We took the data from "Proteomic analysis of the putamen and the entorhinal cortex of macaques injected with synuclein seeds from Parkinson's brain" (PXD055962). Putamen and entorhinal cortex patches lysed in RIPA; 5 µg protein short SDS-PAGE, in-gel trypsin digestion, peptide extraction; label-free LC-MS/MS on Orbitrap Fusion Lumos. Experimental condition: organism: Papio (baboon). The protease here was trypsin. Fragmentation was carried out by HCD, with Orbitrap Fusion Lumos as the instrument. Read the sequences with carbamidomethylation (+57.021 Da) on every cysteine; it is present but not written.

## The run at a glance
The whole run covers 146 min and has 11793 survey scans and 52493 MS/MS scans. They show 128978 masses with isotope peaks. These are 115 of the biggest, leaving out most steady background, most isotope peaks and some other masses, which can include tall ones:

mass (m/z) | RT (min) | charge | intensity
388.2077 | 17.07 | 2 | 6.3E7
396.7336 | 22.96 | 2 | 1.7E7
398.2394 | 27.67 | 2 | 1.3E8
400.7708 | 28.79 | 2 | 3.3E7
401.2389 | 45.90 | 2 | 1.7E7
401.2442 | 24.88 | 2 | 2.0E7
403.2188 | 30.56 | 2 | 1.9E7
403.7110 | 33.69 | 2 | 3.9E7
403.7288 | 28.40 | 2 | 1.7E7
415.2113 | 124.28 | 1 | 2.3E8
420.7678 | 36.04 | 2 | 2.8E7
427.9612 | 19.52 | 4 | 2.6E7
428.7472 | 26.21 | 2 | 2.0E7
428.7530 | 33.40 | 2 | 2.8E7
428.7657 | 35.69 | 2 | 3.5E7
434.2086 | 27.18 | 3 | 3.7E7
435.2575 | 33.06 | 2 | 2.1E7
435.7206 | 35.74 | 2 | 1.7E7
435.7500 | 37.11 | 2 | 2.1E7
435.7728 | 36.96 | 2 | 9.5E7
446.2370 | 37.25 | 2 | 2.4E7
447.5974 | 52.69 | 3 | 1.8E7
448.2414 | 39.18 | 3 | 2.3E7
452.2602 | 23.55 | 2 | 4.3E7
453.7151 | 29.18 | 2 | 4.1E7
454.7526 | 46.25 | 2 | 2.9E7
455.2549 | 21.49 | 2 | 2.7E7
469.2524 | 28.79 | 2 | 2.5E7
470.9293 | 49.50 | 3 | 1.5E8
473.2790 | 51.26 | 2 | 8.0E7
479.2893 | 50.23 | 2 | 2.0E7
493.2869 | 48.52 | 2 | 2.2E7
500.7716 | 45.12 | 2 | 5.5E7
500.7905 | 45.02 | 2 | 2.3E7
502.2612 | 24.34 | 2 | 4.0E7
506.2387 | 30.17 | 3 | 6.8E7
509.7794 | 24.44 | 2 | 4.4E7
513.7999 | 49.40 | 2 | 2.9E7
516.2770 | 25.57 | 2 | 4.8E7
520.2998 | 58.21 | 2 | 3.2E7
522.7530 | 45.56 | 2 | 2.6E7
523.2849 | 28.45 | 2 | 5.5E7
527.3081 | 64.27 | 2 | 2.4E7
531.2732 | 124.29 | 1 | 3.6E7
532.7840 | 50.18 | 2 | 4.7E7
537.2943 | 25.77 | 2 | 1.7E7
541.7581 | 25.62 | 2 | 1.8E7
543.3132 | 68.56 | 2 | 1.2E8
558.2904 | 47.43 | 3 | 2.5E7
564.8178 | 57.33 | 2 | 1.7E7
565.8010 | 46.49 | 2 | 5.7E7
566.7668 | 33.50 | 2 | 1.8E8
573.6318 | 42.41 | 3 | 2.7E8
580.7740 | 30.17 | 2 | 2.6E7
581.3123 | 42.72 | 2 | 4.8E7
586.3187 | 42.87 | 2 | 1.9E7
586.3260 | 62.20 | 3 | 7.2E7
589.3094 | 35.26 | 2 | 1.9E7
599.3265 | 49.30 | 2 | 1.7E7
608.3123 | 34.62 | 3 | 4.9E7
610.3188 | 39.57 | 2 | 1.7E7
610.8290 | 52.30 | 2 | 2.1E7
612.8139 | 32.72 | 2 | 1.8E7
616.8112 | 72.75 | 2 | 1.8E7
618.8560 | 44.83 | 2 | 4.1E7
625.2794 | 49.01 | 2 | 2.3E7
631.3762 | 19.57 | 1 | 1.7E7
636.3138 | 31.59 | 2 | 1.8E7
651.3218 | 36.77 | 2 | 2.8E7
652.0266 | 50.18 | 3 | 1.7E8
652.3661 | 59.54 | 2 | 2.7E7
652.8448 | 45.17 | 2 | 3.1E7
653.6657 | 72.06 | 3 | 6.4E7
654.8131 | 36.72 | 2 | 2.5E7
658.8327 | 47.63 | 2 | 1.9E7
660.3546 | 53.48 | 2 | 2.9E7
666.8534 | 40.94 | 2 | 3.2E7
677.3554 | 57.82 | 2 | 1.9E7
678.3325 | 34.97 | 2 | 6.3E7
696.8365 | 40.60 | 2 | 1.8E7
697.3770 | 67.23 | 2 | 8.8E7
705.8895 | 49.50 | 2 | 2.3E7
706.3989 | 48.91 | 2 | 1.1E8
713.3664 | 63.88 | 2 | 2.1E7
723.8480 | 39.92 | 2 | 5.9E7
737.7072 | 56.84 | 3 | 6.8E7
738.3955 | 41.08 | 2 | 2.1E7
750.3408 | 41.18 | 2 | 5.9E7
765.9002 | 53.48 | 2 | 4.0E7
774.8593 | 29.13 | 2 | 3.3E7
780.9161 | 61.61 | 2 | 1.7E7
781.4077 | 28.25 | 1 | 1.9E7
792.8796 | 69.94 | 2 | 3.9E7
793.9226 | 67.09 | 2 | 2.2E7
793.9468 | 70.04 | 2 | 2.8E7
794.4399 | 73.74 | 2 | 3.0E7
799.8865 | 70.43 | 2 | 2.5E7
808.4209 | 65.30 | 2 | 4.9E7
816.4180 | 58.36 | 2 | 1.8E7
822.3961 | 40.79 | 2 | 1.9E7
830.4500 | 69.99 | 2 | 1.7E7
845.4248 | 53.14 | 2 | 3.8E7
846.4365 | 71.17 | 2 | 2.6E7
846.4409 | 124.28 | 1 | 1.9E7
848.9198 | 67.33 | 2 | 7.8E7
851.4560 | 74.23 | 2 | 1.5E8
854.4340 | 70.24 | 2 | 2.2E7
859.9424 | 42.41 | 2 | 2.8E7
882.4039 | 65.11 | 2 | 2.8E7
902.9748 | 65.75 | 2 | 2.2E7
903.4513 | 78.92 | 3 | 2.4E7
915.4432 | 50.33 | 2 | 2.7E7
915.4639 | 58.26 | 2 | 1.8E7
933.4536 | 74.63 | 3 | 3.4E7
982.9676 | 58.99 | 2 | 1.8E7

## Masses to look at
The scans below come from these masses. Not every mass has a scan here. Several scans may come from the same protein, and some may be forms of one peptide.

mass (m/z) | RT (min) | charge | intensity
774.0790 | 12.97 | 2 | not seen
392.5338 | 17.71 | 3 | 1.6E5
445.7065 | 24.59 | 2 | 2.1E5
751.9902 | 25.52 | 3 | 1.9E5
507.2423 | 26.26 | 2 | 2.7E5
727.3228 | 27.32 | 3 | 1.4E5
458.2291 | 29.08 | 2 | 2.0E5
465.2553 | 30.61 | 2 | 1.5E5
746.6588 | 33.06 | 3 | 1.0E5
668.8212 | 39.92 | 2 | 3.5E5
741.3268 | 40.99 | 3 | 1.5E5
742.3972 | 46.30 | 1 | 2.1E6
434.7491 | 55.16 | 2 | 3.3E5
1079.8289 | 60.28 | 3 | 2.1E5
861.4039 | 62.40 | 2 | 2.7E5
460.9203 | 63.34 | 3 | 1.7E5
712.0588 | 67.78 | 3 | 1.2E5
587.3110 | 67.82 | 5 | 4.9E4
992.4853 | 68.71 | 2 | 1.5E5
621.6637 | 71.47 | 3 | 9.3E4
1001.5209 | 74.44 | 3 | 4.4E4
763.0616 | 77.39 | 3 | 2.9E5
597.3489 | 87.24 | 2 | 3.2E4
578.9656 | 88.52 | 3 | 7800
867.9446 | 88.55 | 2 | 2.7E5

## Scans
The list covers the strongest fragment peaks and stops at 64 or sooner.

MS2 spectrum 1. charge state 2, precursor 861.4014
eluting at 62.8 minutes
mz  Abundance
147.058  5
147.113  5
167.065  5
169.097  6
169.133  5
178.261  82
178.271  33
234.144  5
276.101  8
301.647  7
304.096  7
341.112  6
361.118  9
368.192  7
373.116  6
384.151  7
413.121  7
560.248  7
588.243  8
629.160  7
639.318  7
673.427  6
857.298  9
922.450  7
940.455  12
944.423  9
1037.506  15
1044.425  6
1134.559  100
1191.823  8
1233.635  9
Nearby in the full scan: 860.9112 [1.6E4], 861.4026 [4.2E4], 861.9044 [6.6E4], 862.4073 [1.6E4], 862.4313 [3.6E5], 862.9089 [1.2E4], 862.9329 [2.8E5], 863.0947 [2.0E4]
What each peak is:
mz,ion
147.113,y1 +K
940.455,y7
1037.506,y8 +P
1134.559,y9 +P
1233.635,y10 +V
304.096,b2 +CE[Methyl]
361.118,b3 +G
588.243,b6 +AGV
922.450,y7-H2O
276.101,a2
560.248,a6
169.097,internal PA
Proposed peptide: CE[Methyl]GAGVPPPAFEWYK
Posterior probability: 0.90
Protein: Neuronal growth regulator 1 (NEGR1, A0A2I3LW92, Papio anubis)

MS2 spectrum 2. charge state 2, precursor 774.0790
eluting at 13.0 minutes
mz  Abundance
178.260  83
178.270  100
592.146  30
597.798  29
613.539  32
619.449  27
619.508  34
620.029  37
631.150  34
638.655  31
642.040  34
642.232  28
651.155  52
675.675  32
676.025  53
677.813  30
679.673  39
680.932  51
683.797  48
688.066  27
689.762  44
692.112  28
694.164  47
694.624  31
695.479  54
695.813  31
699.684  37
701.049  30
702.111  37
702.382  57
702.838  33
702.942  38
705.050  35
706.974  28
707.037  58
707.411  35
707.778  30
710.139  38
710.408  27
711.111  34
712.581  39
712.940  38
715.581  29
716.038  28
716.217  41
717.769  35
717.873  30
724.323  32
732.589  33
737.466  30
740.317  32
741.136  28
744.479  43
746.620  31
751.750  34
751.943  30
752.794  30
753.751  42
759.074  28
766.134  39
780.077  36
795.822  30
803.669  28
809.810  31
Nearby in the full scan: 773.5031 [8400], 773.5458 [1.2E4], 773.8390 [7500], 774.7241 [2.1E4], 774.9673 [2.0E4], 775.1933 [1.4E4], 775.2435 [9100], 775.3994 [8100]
What each peak is: none
Proposed peptide: unidentified

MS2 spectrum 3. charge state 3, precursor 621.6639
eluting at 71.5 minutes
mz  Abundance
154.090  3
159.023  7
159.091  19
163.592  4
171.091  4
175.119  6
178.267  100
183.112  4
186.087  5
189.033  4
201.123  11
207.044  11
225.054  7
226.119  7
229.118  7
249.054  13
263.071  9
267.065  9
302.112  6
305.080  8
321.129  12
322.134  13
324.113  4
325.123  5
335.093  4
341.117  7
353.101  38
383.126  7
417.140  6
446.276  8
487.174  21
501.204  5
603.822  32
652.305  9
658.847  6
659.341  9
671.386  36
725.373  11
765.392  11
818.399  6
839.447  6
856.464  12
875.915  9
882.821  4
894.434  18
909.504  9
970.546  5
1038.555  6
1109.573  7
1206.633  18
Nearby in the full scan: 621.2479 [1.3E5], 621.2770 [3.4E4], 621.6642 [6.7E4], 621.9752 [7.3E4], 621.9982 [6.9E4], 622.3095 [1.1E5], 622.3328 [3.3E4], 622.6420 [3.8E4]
What each peak is:
mz,ion
446.276,y3 +WLK
671.386,y5 +PQ
856.464,y7 +GQ
652.305,b5
765.392,b6 +I
894.434,b7 +E
839.447,y7-NH3
226.119,b2-H2O
159.091,imm. W
Proposed peptide: KDNFFIELGQPQWLK
Posterior probability: 0.90
Protein: Solute carrier family 8 member A2 (SLC8A2, A0A0A0MXD4, Papio anubis)

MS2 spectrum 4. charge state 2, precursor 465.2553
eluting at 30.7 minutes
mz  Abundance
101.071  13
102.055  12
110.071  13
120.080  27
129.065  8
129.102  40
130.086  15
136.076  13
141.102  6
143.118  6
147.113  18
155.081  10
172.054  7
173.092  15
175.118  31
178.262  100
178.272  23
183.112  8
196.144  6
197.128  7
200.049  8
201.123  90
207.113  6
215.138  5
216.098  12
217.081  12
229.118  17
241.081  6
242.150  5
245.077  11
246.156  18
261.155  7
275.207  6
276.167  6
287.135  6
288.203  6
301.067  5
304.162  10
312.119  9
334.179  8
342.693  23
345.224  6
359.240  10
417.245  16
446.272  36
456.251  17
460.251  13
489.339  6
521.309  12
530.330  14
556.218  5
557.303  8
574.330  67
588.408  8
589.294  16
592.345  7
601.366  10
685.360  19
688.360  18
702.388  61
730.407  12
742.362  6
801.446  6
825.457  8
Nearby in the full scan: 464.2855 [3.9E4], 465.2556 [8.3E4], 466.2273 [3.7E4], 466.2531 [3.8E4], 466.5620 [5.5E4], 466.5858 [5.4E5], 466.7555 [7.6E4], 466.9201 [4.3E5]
What each peak is:
mz,ion
175.118,y1 +R
246.156,y2 +A
345.224,y3 +V
460.251,y4 +D
589.294,y5 +E
688.360,y6 +V
801.446,y7 +L
242.150,b2 +QL
101.071,a1
456.251,precursor-H2O++
102.055,imm. E
Proposed peptide: QLVEDVAR
Posterior probability: 0.90
Protein: Protein tyrosine phosphatase receptor type N2 (PTPRN2, A0A096NDS6, Papio anubis)
Another precursor seems to contribute: DLQQSIAR, charge 2, m/z 465.75; its peaks: b2 229.118, y3 359.240, y4 446.272, y5 574.330, y6 702.388

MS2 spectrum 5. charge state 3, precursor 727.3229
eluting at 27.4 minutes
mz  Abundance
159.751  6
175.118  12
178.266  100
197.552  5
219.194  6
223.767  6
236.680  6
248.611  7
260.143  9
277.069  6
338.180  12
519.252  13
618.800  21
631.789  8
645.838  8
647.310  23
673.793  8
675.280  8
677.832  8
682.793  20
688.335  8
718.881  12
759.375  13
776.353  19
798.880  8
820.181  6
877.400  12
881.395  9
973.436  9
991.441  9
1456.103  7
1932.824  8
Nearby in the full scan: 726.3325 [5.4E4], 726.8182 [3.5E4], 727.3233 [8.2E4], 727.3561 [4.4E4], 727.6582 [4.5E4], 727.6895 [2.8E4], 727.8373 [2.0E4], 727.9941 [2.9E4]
What each peak is:
mz,ion
175.118,y1 +R
519.252,y4 +SQE
647.310,y5 +Q
776.353,y6 +E
877.400,y7 +T
991.441,y8 +N
260.143,b2 +MK
973.436,y8-H2O
Proposed peptide: MKPAMETAAEENTEQSQER
Posterior probability: 0.90
Protein: Glycoprotein M6B (GPM6B, A0A2I3LRP5, Papio anubis)

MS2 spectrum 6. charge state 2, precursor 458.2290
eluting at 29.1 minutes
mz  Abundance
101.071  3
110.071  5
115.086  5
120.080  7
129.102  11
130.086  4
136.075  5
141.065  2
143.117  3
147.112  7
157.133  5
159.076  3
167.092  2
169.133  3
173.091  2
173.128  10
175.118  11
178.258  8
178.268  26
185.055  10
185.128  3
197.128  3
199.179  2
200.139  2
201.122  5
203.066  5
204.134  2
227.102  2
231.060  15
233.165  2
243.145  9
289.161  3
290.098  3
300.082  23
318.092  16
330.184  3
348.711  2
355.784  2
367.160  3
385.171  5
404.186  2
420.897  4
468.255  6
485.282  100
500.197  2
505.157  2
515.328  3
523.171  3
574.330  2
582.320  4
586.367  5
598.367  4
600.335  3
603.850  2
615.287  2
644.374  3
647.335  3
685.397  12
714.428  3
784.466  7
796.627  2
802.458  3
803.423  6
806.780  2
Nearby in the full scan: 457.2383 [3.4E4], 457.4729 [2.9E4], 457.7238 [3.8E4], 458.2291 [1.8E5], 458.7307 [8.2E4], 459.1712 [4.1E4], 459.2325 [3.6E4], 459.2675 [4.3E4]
What each peak is:
mz,ion
175.118,y1 +R
289.161,y2 +N
485.282,y4 +PV
243.145,y4++
598.367,y5 +I
685.397,y6 +S
231.060,b2 +DD
318.092,b3 +S
468.255,y4-NH3
300.082,b3-H2O
203.066,a2
290.098,a3
169.133,internal PV-CO
173.128,internal SI-CO
197.128,internal PV
201.122,internal SI
Proposed peptide: DDSIPVNR
Posterior probability: 0.99
Protein: Electron transfer flavoprotein-ubiquinone oxidoreductase (ETFDH, A0A2I3LQT4, Papio anubis)

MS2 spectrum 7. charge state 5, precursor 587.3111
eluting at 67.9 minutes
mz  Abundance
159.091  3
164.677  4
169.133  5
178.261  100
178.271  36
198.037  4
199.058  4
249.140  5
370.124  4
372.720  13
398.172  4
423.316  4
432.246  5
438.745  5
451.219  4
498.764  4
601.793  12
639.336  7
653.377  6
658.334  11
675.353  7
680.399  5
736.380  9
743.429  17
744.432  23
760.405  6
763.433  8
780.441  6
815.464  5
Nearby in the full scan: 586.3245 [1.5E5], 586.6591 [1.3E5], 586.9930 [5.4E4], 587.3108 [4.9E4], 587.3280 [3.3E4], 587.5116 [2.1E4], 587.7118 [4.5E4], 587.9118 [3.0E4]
What each peak is:
mz,ion
653.377,y5
639.336,y10++
601.793,b10++
658.334,b11++ +L
736.380,b13++ +VG
Proposed peptide: [Gln->pyro-Glu]-QKHPDKDLEQLVGIANYYALLHQQK
Posterior probability: 0.60
Could also be: none of these - 0.40
Protein: Solute carrier family 8 member A2 (SLC8A2, A0A0A0MXD4, Papio anubis), if the peptide is right

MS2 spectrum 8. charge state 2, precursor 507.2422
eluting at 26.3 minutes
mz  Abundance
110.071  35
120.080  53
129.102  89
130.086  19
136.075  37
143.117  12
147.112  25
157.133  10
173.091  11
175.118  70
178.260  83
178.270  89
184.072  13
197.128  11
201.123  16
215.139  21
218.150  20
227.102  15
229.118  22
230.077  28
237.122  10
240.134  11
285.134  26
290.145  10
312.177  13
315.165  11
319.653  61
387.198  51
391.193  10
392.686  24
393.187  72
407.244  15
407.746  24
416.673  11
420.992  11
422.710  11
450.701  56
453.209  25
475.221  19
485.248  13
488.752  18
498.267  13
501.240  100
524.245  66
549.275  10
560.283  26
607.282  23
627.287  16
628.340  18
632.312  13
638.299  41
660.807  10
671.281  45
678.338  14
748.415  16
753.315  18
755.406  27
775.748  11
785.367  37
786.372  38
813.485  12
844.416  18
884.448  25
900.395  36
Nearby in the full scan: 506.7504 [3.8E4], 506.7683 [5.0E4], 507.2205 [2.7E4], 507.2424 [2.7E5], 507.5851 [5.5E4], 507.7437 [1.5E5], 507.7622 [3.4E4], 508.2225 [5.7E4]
What each peak is:
mz,ion
175.118,y1 +R
290.145,y2 +D
387.198,y3 +P
501.240,y4 +N
638.299,y5 +H
319.653,y5++
785.367,y6 +F
393.187,y6++
900.395,y7 +D
450.701,y7++
229.118,b2 +ID
627.287,b5 +FHN
201.123,a2
110.071,imm. H
120.080,imm. F
786.372,y6 13C
Proposed peptide: IDFHNPDR
Posterior probability: 0.99
Protein: Guanine nucleotide-binding protein G(z) subunit alpha (GNAZ, A0A096NRB0, Papio anubis)

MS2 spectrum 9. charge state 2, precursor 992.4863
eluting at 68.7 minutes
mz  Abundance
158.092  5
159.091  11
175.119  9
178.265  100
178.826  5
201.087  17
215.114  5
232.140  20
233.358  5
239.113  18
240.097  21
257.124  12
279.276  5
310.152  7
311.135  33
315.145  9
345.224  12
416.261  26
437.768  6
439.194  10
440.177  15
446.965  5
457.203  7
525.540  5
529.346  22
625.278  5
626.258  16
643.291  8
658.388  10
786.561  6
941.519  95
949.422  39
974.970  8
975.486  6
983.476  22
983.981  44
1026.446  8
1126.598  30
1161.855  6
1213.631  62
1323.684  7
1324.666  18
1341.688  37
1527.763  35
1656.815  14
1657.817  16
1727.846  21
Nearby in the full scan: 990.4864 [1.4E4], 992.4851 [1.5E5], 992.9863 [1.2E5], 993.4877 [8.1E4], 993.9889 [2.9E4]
What each peak is:
mz,ion
175.119,y1 +R
232.140,y2 +G
345.224,y3 +L
416.261,y4 +A
529.346,y5 +L
658.388,y6 +E
941.519,y8 +PW
1126.598,y10 +GQ
1213.631,y11 +S
1341.688,y12 +Q
1527.763,y13 +W
1656.815,y14 +E
1727.846,y15 +A
257.124,b2 +QQ
457.203,b4 +AE
158.092,y1-NH3
215.114,y2-NH3
1323.684,y12-H2O
1324.666,y12-NH3
239.113,b2-H2O
240.097,b2-NH3
310.152,b3-H2O
311.135,b3-NH3
439.194,b4-H2O
440.177,b4-NH3
625.278,b5-H2O
626.258,b5-NH3
983.476,precursor-H2O++
983.981,precursor-NH3++
201.087,internal AE
315.145,internal WQ
159.091,imm. W
1657.817,y14 13C
Proposed peptide: QQAEWQSGQPWELALGR
Posterior probability: 0.99
Protein: Apolipoprotein E (APOE, P05770, Papio anubis)

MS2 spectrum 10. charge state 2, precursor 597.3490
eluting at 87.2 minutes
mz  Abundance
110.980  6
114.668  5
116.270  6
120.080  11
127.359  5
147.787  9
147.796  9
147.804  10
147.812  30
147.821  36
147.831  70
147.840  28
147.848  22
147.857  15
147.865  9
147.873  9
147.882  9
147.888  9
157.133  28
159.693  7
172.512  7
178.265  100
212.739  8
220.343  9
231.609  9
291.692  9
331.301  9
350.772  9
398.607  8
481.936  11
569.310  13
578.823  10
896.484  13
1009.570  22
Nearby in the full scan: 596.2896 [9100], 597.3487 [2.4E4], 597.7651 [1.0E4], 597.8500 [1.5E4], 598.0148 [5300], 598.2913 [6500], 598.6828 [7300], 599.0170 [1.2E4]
What each peak is:
mz,ion
569.310,y4
896.484,y7 +DLV
1009.570,y8 +L
157.133,a2
120.080,imm. F
Proposed peptide: AILDLVQFFK
Posterior probability: 0.90
Protein: Glutamate receptor (GRIK2, A0A2I3NDZ4, Papio anubis)

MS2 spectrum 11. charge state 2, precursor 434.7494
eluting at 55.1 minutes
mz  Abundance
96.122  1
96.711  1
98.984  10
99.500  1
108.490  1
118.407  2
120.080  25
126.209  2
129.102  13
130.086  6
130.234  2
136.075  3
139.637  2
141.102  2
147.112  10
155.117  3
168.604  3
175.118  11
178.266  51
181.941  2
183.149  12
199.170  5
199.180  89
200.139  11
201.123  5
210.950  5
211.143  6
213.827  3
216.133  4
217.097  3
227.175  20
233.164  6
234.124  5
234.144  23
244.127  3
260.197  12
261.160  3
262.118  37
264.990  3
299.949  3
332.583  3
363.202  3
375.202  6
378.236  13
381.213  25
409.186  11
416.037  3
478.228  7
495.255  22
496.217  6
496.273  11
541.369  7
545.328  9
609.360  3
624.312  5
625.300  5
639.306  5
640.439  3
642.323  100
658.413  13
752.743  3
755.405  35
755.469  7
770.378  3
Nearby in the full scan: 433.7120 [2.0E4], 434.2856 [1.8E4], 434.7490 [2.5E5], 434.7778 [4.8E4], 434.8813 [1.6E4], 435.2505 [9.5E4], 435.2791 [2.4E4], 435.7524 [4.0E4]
What each peak is:
mz,ion
147.112,y1 +K
234.144,y2 +S
381.213,y3 +F
495.255,y4 +N
642.323,y5 +F
755.405,y6 +L
227.175,b2 +LL
129.102,y1-H2O
130.086,y1-NH3
216.133,y2-H2O
363.202,y3-H2O
478.228,y4-NH3
624.312,y5-H2O
625.300,y5-NH3
199.180,a2
233.164,internal LF-CO
234.124,internal FN-CO
261.160,internal LF
262.118,internal FN
375.202,internal LFN
409.186,internal FNF
496.217,internal FNFS
120.080,imm. F
Proposed peptide: LLFNFSK
Posterior probability: 0.99
Protein: Anion exchange protein (SLC4A4, A0A8I5NF08, Papio anubis)

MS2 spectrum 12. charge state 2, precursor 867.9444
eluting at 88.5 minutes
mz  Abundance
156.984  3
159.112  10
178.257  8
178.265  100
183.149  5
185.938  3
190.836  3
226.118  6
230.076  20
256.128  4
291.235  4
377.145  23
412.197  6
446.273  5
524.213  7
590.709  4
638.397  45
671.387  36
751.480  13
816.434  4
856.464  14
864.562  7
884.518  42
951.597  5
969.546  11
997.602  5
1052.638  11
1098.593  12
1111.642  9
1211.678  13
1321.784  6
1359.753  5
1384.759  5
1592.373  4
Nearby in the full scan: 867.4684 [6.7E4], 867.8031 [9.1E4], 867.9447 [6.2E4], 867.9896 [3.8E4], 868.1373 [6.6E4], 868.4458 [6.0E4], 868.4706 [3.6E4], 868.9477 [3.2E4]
Relative to scan 3, the neutral mass is about 128.10 Da lighter. The peaks in common include scan 3's y3, y5 and y7. Moved by the same mass: scan 3's b5 to 524.213 (b4 here).
What each peak is:
mz,ion
446.273,y3 +WLK
671.387,y5 +PQ
856.464,y7 +GQ
969.546,y8 +L
1098.593,y9 +E
1211.678,y10 +I
230.076,b2 +DN
377.145,b3 +F
524.213,b4 +F
412.197,internal PQW
Proposed peptide: DNFFIELGQPQWLK
Posterior probability: 0.99
Protein: Solute carrier family 8 member A2 (SLC8A2, A0A0A0MXD4, Papio anubis)
Another precursor seems to contribute: EGGLGPLNIPLLADVTR, charge 2, m/z 867.99; its peaks: y8 884.518, y9 997.602, y10 1111.642, y12 1321.784

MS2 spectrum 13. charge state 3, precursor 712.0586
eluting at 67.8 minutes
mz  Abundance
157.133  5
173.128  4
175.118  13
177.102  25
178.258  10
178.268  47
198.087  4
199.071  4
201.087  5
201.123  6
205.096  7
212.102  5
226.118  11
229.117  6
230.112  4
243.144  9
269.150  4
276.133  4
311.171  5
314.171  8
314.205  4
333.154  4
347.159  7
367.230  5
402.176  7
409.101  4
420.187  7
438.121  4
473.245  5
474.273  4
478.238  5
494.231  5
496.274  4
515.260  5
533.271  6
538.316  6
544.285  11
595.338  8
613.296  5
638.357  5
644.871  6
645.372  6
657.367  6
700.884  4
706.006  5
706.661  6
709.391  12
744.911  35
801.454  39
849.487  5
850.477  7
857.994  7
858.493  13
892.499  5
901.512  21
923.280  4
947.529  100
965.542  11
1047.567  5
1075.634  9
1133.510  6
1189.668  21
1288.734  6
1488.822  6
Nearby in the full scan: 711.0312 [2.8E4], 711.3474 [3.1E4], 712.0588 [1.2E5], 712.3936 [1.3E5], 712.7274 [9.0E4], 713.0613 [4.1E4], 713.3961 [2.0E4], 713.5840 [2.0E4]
What each peak is:
mz,ion
175.118,y1 +R
850.477,y7
947.529,y8 +P
474.273,y8++
1075.634,y9 +K
538.316,y9++
1189.668,y10 +N
595.338,y10++
1288.734,y11 +V
644.871,y11++
709.391,y12++ +E
1488.822,y13 +A
744.911,y13++
801.454,y14++ +L
857.994,y15++ +L
901.512,y16++ +S
965.542,y17++ +Q
205.096,b2 +GF
333.154,b3 +Q
420.187,b4 +S
533.271,b5 +L
700.884,y12-NH3++
849.487,y15-NH3++
892.499,y16-H2O++
402.176,b4-H2O
515.260,b5-H2O
177.102,a2
173.128,internal SL-CO
201.087,internal AE
201.123,internal SL
212.102,internal TQ-H2O
229.117,internal EV
230.112,internal TQ
243.144,internal NK
276.133,internal FQ
314.171,internal LAE
314.205,internal SLL
645.372,y11++ 13C
858.493,y15++ 13C
Proposed peptide: GFQSLLAEVNKPGTQYLLR
Posterior probability: 0.99
Protein: Serpin domain-containing protein (A0A8I5NIR6, Papio anubis)

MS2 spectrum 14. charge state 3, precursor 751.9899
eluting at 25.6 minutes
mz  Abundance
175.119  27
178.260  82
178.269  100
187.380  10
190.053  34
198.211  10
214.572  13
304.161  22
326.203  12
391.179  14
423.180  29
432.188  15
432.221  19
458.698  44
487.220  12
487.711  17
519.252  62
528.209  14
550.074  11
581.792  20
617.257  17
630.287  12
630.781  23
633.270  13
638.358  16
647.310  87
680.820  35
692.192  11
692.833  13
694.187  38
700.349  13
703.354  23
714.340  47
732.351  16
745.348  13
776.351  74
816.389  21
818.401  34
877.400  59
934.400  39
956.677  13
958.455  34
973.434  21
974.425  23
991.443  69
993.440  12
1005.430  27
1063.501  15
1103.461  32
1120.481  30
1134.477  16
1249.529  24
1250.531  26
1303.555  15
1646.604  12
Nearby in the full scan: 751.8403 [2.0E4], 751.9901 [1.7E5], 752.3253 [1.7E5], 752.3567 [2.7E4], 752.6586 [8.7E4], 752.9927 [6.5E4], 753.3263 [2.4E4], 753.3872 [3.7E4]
Compared with scan 5, this peptide measures about 74.00 Da heavier. The peaks in common include that scan's y1, y4, y5, y6, y7 and y8.
What each peak is:
mz,ion
175.119,y1 +R
304.161,y2 +E
432.221,y3 +Q
519.252,y4 +S
647.310,y5 +Q
776.351,y6 +E
877.400,y7 +T
991.443,y8 +N
1120.481,y9 +E
1249.529,y10 +E
190.053,b1 +[Acetyl]-M[Oxidation]
633.270,b5
432.188,b7++ +ET
934.400,b8 +A
1005.430,b9 +A
1134.477,b10 +E
630.287,y5-NH3
973.434,y8-H2O
974.425,y8-NH3
487.220,y8-H2O++
487.711,y8-NH3++
1103.461,y9-NH3
423.180,b7-H2O++
458.698,b8-H2O++
617.257,internal PAM[Oxidation]ETA
1250.531,y10 13C
Proposed peptide: [Acetyl]-M[Oxidation]KPAM[Oxidation]ETAAEENTEQSQER
Posterior probability: 0.99
Protein: Glycoprotein M6B (GPM6B, A0A2I3LRP5, Papio anubis)

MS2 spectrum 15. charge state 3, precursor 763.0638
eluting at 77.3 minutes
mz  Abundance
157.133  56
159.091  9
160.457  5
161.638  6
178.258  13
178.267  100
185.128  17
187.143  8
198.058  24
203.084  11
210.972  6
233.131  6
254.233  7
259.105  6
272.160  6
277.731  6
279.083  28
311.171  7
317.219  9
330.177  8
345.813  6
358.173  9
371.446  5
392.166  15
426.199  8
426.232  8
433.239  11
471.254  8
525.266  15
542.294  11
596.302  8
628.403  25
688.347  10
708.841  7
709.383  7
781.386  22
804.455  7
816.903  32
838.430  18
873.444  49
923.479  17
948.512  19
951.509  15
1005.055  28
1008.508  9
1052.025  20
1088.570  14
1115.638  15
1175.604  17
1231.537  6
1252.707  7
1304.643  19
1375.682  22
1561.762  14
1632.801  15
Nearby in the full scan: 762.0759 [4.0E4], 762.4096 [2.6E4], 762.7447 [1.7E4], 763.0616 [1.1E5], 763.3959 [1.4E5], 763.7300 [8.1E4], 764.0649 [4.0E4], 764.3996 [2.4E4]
What each peak is:
mz,ion
433.239,y5
596.302,y6 +Y
709.383,y7 +I
838.430,y8 +E
951.509,y9 +I
1088.570,y10 +H
1175.604,y11 +S
1304.643,y12 +E
1375.682,y13 +A
688.347,y13++
1561.762,y14 +W
781.386,y14++
1632.801,y15 +A
816.903,y15++
873.444,y16++ +I
1008.508,y19++ +GNV
1052.025,y20++ +S
185.128,b2 +AL
272.160,b3 +S
542.294,b6 +GNV
311.171,b4-H2O
426.199,b5-NH3
525.266,b6-NH3
157.133,a2
259.105,internal SGN
358.173,internal SGNV
159.091,imm. W
Proposed peptide: ALSGNVIAWAESHIEIYGGATK
Posterior probability: 0.99
Protein: Neuronal pentraxin 1 (NPTX1, A0A8I5R531, Papio anubis)
Another precursor seems to contribute: M[Oxidation]MITSQDVLHSWTIPTLGLK, charge 3, m/z 763.07; its peaks: b2 279.083, y3 317.219, b3 392.166, y6 628.403, y10 1115.638, y11 1252.707

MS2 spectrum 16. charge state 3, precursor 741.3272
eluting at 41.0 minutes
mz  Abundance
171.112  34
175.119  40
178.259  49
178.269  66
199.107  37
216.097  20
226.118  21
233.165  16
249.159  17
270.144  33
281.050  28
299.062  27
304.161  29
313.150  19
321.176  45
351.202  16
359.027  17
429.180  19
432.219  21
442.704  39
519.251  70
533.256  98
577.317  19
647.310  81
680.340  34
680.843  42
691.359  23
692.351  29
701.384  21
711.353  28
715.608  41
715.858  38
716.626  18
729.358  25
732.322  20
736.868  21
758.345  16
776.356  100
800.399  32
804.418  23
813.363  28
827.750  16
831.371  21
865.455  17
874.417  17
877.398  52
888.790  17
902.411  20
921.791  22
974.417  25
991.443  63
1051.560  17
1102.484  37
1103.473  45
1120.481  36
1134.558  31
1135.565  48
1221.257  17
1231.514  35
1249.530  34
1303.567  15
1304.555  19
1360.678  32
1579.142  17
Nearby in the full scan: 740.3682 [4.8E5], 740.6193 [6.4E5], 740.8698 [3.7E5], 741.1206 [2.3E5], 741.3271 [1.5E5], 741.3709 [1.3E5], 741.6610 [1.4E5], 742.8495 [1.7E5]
Compared with scan 14, the neutral mass is about 31.99 Da lighter. The peaks in common include that scan's y3, y4, y5, y6, y7, y8, y9 and y10. Moved by the same mass: that scan's b8 to 902.411, b10 to 1102.484.
What each peak is:
mz,ion
175.119,y1 +R
304.161,y2 +E
432.219,y3 +Q
519.251,y4 +S
647.310,y5 +Q
776.356,y6 +E
877.398,y7 +T
991.443,y8 +N
1120.481,y9 +E
1249.530,y10 +E
831.371,b7
902.411,b8 +A
1102.484,b10 +AE
758.345,y6-H2O
974.417,y8-NH3
813.363,b7-H2O
442.704,b8-H2O++
874.417,a8
429.180,internal PAME
Proposed peptide: [Acetyl]-MKPAMETAAEENTEQSQER
Posterior probability: 0.99
Protein: Glycoprotein M6B (GPM6B, A0A2I3LRP5, Papio anubis)

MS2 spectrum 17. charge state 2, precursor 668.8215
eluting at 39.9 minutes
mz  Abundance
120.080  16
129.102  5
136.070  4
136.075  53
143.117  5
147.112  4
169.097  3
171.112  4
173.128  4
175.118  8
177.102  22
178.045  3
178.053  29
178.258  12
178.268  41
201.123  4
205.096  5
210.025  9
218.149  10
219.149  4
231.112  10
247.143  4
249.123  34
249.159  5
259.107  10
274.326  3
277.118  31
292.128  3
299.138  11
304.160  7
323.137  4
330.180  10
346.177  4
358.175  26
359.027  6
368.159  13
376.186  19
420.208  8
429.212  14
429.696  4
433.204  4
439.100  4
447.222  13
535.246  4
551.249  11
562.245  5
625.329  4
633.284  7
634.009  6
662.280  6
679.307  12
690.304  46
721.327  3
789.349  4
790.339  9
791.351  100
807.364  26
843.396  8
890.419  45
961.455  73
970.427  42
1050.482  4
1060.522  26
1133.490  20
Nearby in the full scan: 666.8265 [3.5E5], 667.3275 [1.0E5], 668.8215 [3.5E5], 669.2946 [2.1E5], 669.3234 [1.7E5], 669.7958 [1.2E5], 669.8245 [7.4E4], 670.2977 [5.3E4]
What each peak is:
mz,ion
175.118,y1 +R
304.160,y2 +E
433.204,y3 +E
562.245,y4 +E
633.284,y5 +A
690.304,y6 +G
791.351,y7 +T
890.419,y8 +V
961.455,y9 +A
1060.522,y10 +V
277.118,b2 +EF
376.186,b3 +V
447.222,b4 +A
259.107,b2-H2O
358.175,b3-H2O
429.212,b4-H2O
249.123,a2
143.117,internal VA-CO
171.112,internal VA
173.128,internal VT-CO
201.123,internal VT
219.149,internal FV-CO
247.143,internal FV
120.080,imm. F
Proposed peptide: EFVAVTGAEEER
Posterior probability: 0.99
Protein: NSFL1 cofactor p47 (NSFL1C, A0A2I3N819, Papio anubis)
Another precursor seems to contribute: GFYYQQMSDAK, charge 2, m/z 669.29; its peaks: y1 147.112, b2 205.096, y2 218.149, b3 368.159, y4 420.208, y5 551.249, y6 679.307, y7 807.364, y8 970.427, y9 1133.490

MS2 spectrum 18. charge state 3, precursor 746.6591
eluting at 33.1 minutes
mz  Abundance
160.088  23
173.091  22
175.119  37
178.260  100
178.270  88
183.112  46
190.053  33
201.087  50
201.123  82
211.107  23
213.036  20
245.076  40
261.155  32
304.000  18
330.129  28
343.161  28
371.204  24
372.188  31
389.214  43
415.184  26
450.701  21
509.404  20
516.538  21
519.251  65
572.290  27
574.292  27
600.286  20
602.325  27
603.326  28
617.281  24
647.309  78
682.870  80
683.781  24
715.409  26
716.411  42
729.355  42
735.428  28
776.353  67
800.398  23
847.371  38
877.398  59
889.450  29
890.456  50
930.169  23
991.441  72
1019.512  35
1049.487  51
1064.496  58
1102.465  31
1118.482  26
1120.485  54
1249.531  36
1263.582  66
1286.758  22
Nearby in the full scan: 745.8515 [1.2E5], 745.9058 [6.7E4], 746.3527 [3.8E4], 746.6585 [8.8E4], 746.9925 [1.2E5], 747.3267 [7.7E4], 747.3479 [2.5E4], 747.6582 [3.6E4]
Relative to scan 14, this peptide measures about 15.99 Da lighter. Recurring here: scan 14's y1, y4, y5, y6, y7, y8, y9 and y10. Moved by the same mass: scan 14's b5 to 617.281, b10 to 1118.482.
What each peak is:
mz,ion
175.119,y1 +R
519.251,y4 +SQE
647.309,y5 +Q
776.353,y6 +E
877.398,y7 +T
991.441,y8 +N
1120.485,y9 +E
1249.531,y10 +E
190.053,b1 +[Acetyl]-M[Oxidation]
617.281,b5
847.371,b7 +ET
1118.482,b10 +AAE
1102.465,y9-H2O
415.184,b7-H2O++
450.701,b8-H2O++
330.129,internal AEE
Proposed peptide: [Acetyl]-M[Oxidation]KPAMETAAEENTEQSQER
Posterior probability: 0.90
Could also be: [Acetyl]-MKPAM[Oxidation]ETAAEENTEQSQER - 0.10
Protein: Glycoprotein M6B (GPM6B, A0A2I3LRP5, Papio anubis)

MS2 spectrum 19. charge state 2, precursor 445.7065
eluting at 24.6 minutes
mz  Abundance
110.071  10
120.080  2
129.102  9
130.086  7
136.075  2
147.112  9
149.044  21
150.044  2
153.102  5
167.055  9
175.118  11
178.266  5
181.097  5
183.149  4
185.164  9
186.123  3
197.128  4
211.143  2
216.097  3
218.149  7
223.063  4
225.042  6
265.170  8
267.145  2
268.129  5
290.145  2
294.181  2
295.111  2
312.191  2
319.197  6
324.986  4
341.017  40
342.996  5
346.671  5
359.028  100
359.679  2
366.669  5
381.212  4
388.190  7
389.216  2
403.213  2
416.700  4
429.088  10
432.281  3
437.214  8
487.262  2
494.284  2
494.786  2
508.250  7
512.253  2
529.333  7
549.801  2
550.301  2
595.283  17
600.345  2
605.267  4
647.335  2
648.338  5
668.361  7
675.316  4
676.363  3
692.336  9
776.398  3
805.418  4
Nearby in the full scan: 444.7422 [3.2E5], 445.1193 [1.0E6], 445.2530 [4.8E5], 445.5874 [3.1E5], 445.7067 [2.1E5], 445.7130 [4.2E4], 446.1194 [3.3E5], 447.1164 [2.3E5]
What each peak is:
mz,ion
147.112,y1 +K
218.149,y2 +A
381.212,y3 +Y
512.253,y4 +M
675.316,y5 +Y
216.097,b2 +TN
129.102,y1-H2O
130.086,y1-NH3
136.075,imm. Y
Proposed peptide: TNYMYAK
Posterior probability: 0.90
Protein: Neuronal pentraxin 1 (NPTX1, A0A8I5R531, Papio anubis)

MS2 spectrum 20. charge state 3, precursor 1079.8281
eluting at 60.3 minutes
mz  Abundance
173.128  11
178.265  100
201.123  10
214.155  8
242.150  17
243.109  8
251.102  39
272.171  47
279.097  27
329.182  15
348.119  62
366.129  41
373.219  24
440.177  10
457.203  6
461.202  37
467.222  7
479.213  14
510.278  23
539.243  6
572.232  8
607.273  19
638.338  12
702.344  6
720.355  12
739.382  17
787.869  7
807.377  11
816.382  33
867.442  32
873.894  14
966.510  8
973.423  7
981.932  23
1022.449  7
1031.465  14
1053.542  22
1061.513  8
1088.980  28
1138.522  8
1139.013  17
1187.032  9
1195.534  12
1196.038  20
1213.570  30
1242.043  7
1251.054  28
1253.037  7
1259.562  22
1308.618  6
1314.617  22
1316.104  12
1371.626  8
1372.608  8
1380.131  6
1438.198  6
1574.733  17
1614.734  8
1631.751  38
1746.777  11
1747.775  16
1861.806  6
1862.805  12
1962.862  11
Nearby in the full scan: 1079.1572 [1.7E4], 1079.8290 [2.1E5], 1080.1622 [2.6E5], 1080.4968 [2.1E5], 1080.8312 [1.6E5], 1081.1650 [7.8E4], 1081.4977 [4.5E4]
What each peak is:
mz,ion
272.171,y2 +PR
373.219,y3 +T
510.278,y4 +H
638.338,y5 +Q
739.382,y6 +T
867.442,y7 +Q
966.510,y8 +V
1053.542,y9 +S
1213.570,y10 +C
1314.617,y11 +T
1574.733,y13 +PY
787.869,y13++
1631.751,y14 +G
816.382,y14++
1746.777,y15 +D
873.894,y15++
1861.806,y16 +D
1962.862,y17 +T
981.932,y17++
1031.465,y18++ +V
1088.980,y19++ +D
1138.522,y20++ +V
1195.534,y21++ +N
1259.562,y22++ +Q
1316.104,y23++ +I
1380.131,y24++ +Q
279.097,b2 +DY
366.129,b3 +S
479.213,b4 +L
607.273,b5 +Q
720.355,b6 +I
1614.734,y14-NH3
807.377,y14-H2O++
973.423,y17-NH3++
1187.032,y21-NH3++
1251.054,y22-NH3++
1371.626,y24-NH3++
348.119,b3-H2O
461.202,b4-H2O
702.344,b6-H2O
251.102,a2
173.128,internal SL-CO
201.123,internal SL
214.155,internal LQ-CO
242.150,internal LQ
243.109,internal QN
329.182,internal SLQ
457.203,internal QNVD
1196.038,y21++ 13C
1747.775,y15 13C
1862.805,y16 13C
Proposed peptide: DYSLQIQNVDVTDDGPYTCSVQTQHTPR
Posterior probability: 0.99
Protein: Neuronal growth regulator 1 (NEGR1, A0A2I3LW92, Papio anubis)

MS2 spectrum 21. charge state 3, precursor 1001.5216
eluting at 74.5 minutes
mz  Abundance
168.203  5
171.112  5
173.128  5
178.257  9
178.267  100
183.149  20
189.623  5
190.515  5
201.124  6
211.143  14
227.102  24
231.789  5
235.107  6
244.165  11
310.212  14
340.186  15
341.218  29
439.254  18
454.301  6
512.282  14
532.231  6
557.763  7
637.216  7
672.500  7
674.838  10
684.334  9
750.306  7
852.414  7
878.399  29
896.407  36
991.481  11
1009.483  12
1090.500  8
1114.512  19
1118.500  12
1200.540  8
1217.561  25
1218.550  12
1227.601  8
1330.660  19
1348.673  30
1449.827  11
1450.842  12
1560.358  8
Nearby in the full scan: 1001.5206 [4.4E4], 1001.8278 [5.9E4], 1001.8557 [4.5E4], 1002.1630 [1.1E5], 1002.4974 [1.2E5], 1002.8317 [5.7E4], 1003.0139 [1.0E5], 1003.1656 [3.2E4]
What each peak is:
mz,ion
244.165,y2 +PK
341.218,y3 +P
171.112,y3++
454.301,y4 +L
1449.827,y13
201.124,b2 +TV
852.414,b8
1114.512,b10 +FD
557.763,b10++
1227.601,b11 +I
173.128,a2
1450.842,y13 13C
Proposed peptide: TVHSEQAVFDIYYPTEQVTIQVLPPK
Posterior probability: 0.90
Protein: CD166 antigen (ALCAM, A0A2I3MN63, Papio anubis)

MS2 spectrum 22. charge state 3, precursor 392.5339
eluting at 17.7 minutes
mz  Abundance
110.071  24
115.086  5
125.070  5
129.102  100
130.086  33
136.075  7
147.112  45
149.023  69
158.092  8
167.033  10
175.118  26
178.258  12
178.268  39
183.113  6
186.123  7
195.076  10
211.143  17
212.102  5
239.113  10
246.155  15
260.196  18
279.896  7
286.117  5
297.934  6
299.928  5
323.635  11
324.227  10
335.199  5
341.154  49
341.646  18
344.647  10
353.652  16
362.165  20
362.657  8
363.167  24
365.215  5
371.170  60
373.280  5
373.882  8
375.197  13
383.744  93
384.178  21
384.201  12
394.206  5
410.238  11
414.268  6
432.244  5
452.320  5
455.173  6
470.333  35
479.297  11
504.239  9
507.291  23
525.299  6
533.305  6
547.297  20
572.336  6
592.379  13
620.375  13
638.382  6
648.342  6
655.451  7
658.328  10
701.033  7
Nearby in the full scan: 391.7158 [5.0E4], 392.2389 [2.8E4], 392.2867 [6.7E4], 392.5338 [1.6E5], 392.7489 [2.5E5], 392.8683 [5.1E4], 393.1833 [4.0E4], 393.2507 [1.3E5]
What each peak is:
mz,ion
175.118,y1 +R
246.155,y2 +A
375.197,y3 +E
504.239,y4 +E
414.268,b4
158.092,y1-NH3
525.299,b5-H2O
Proposed peptide: KLTAEEEEAR
Posterior probability: 0.90
Protein: Solute carrier family 8 member A2 (SLC8A2, A0A0A0MXD4, Papio anubis)

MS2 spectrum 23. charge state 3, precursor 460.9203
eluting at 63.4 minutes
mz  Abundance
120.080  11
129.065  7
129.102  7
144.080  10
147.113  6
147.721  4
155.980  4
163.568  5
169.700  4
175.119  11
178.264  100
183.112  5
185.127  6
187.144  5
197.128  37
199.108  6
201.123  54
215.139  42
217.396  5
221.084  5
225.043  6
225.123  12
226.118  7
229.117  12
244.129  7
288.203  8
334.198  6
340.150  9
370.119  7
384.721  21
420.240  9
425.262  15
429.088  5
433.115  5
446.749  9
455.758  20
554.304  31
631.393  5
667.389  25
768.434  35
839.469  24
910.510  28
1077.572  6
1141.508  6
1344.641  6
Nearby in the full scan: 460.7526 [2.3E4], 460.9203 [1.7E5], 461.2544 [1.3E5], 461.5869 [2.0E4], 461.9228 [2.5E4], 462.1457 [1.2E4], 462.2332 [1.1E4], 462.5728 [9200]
What each peak is:
mz,ion
175.119,y1 +R
288.203,y2 +L
425.262,y3 +H
554.304,y4 +E
667.389,y5 +L
334.198,y5++
768.434,y6 +T
384.721,y6++
839.469,y7 +A
420.240,y7++
910.510,y8 +A
455.758,y8++
446.749,y8-H2O++
225.123,b2-H2O
340.150,b3-H2O
215.139,a2
185.127,internal IA
201.123,internal ID-CO
226.118,internal AAT-H2O
229.117,internal ID
244.129,internal AAT
Proposed peptide: EIDIAATLEHLR
Posterior probability: 0.99
Protein: Protein tyrosine phosphatase receptor type N2 (PTPRN2, A0A096NDS6, Papio anubis)

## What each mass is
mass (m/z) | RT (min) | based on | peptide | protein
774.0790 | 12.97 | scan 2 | no label | -
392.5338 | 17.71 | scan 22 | KLTAEEEEAR | SLC8A2
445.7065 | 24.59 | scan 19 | TNYMYAK | NPTX1
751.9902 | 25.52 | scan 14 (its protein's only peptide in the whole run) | [Acetyl]-M[Oxidation]KPAM[Oxidation]ETAAEENTEQSQER | GPM6B (rests on one peptide)
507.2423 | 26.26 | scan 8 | IDFHNPDR | GNAZ
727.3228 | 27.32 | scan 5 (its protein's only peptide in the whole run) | MKPAMETAAEENTEQSQER | GPM6B (rests on one peptide)
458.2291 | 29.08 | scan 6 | DDSIPVNR | ETFDH
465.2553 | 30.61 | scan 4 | QLVEDVAR | PTPRN2
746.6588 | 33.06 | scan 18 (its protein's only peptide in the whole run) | [Acetyl]-M[Oxidation]KPAMETAAEENTEQSQER (site uncertain) | GPM6B (rests on one peptide)
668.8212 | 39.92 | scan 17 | EFVAVTGAEEER | NSFL1C
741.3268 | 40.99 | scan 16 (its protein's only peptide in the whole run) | [Acetyl]-MKPAMETAAEENTEQSQER | GPM6B (rests on one peptide)
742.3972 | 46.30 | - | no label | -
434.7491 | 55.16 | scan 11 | LLFNFSK | SLC4A4
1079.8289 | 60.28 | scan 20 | DYSLQIQNVDVTDDGPYTCSVQTQHTPR | NEGR1
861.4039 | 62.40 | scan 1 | CE[Methyl]GAGVPPPAFEWYK | NEGR1
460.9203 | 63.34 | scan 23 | EIDIAATLEHLR | PTPRN2
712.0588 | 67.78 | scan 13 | GFQSLLAEVNKPGTQYLLR | Serpin domain-containing protein (A0A8I5NIR6)
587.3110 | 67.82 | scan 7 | [Gln->pyro-Glu]-QKHPDKDLEQLVGIANYYALLHQQK (uncertain) | SLC8A2, if the peptide is right
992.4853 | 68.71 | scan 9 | QQAEWQSGQPWELALGR | APOE
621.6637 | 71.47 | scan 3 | KDNFFIELGQPQWLK | SLC8A2
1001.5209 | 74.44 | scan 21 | TVHSEQAVFDIYYPTEQVTIQVLPPK | ALCAM
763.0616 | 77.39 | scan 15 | ALSGNVIAWAESHIEIYGGATK | NPTX1
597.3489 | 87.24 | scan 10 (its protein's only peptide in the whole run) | AILDLVQFFK | GRIK2 (rests on one peptide)
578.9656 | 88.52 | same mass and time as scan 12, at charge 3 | DNFFIELGQPQWLK | SLC8A2
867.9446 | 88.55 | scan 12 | DNFFIELGQPQWLK | SLC8A2

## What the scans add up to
- Scans 1 and 20: 2 peptides of Neuronal growth regulator 1 (NEGR1, A0A2I3LW92, Papio anubis). These scans cover residues 100-127 and 245-259 of its 354 residues.
- Scans 3, 12 and 22: 3 peptides of Solute carrier family 8 member A2 (SLC8A2, A0A0A0MXD4, Papio anubis). These scans cover residues 765-779 and 795-804 of its 1082 residues. Scan 7 may belong here too.
- Scans 4 and 23: 2 peptides of Protein tyrosine phosphatase receptor type N2 (PTPRN2, A0A096NDS6, Papio anubis). These scans cover residues 528-535 and 971-982 of its 1015 residues.
- Scans 15 and 19: 2 peptides of Neuronal pentraxin 1 (NPTX1, A0A8I5R531, Papio anubis). These scans cover residues 236-242 and 401-422 of its 432 residues.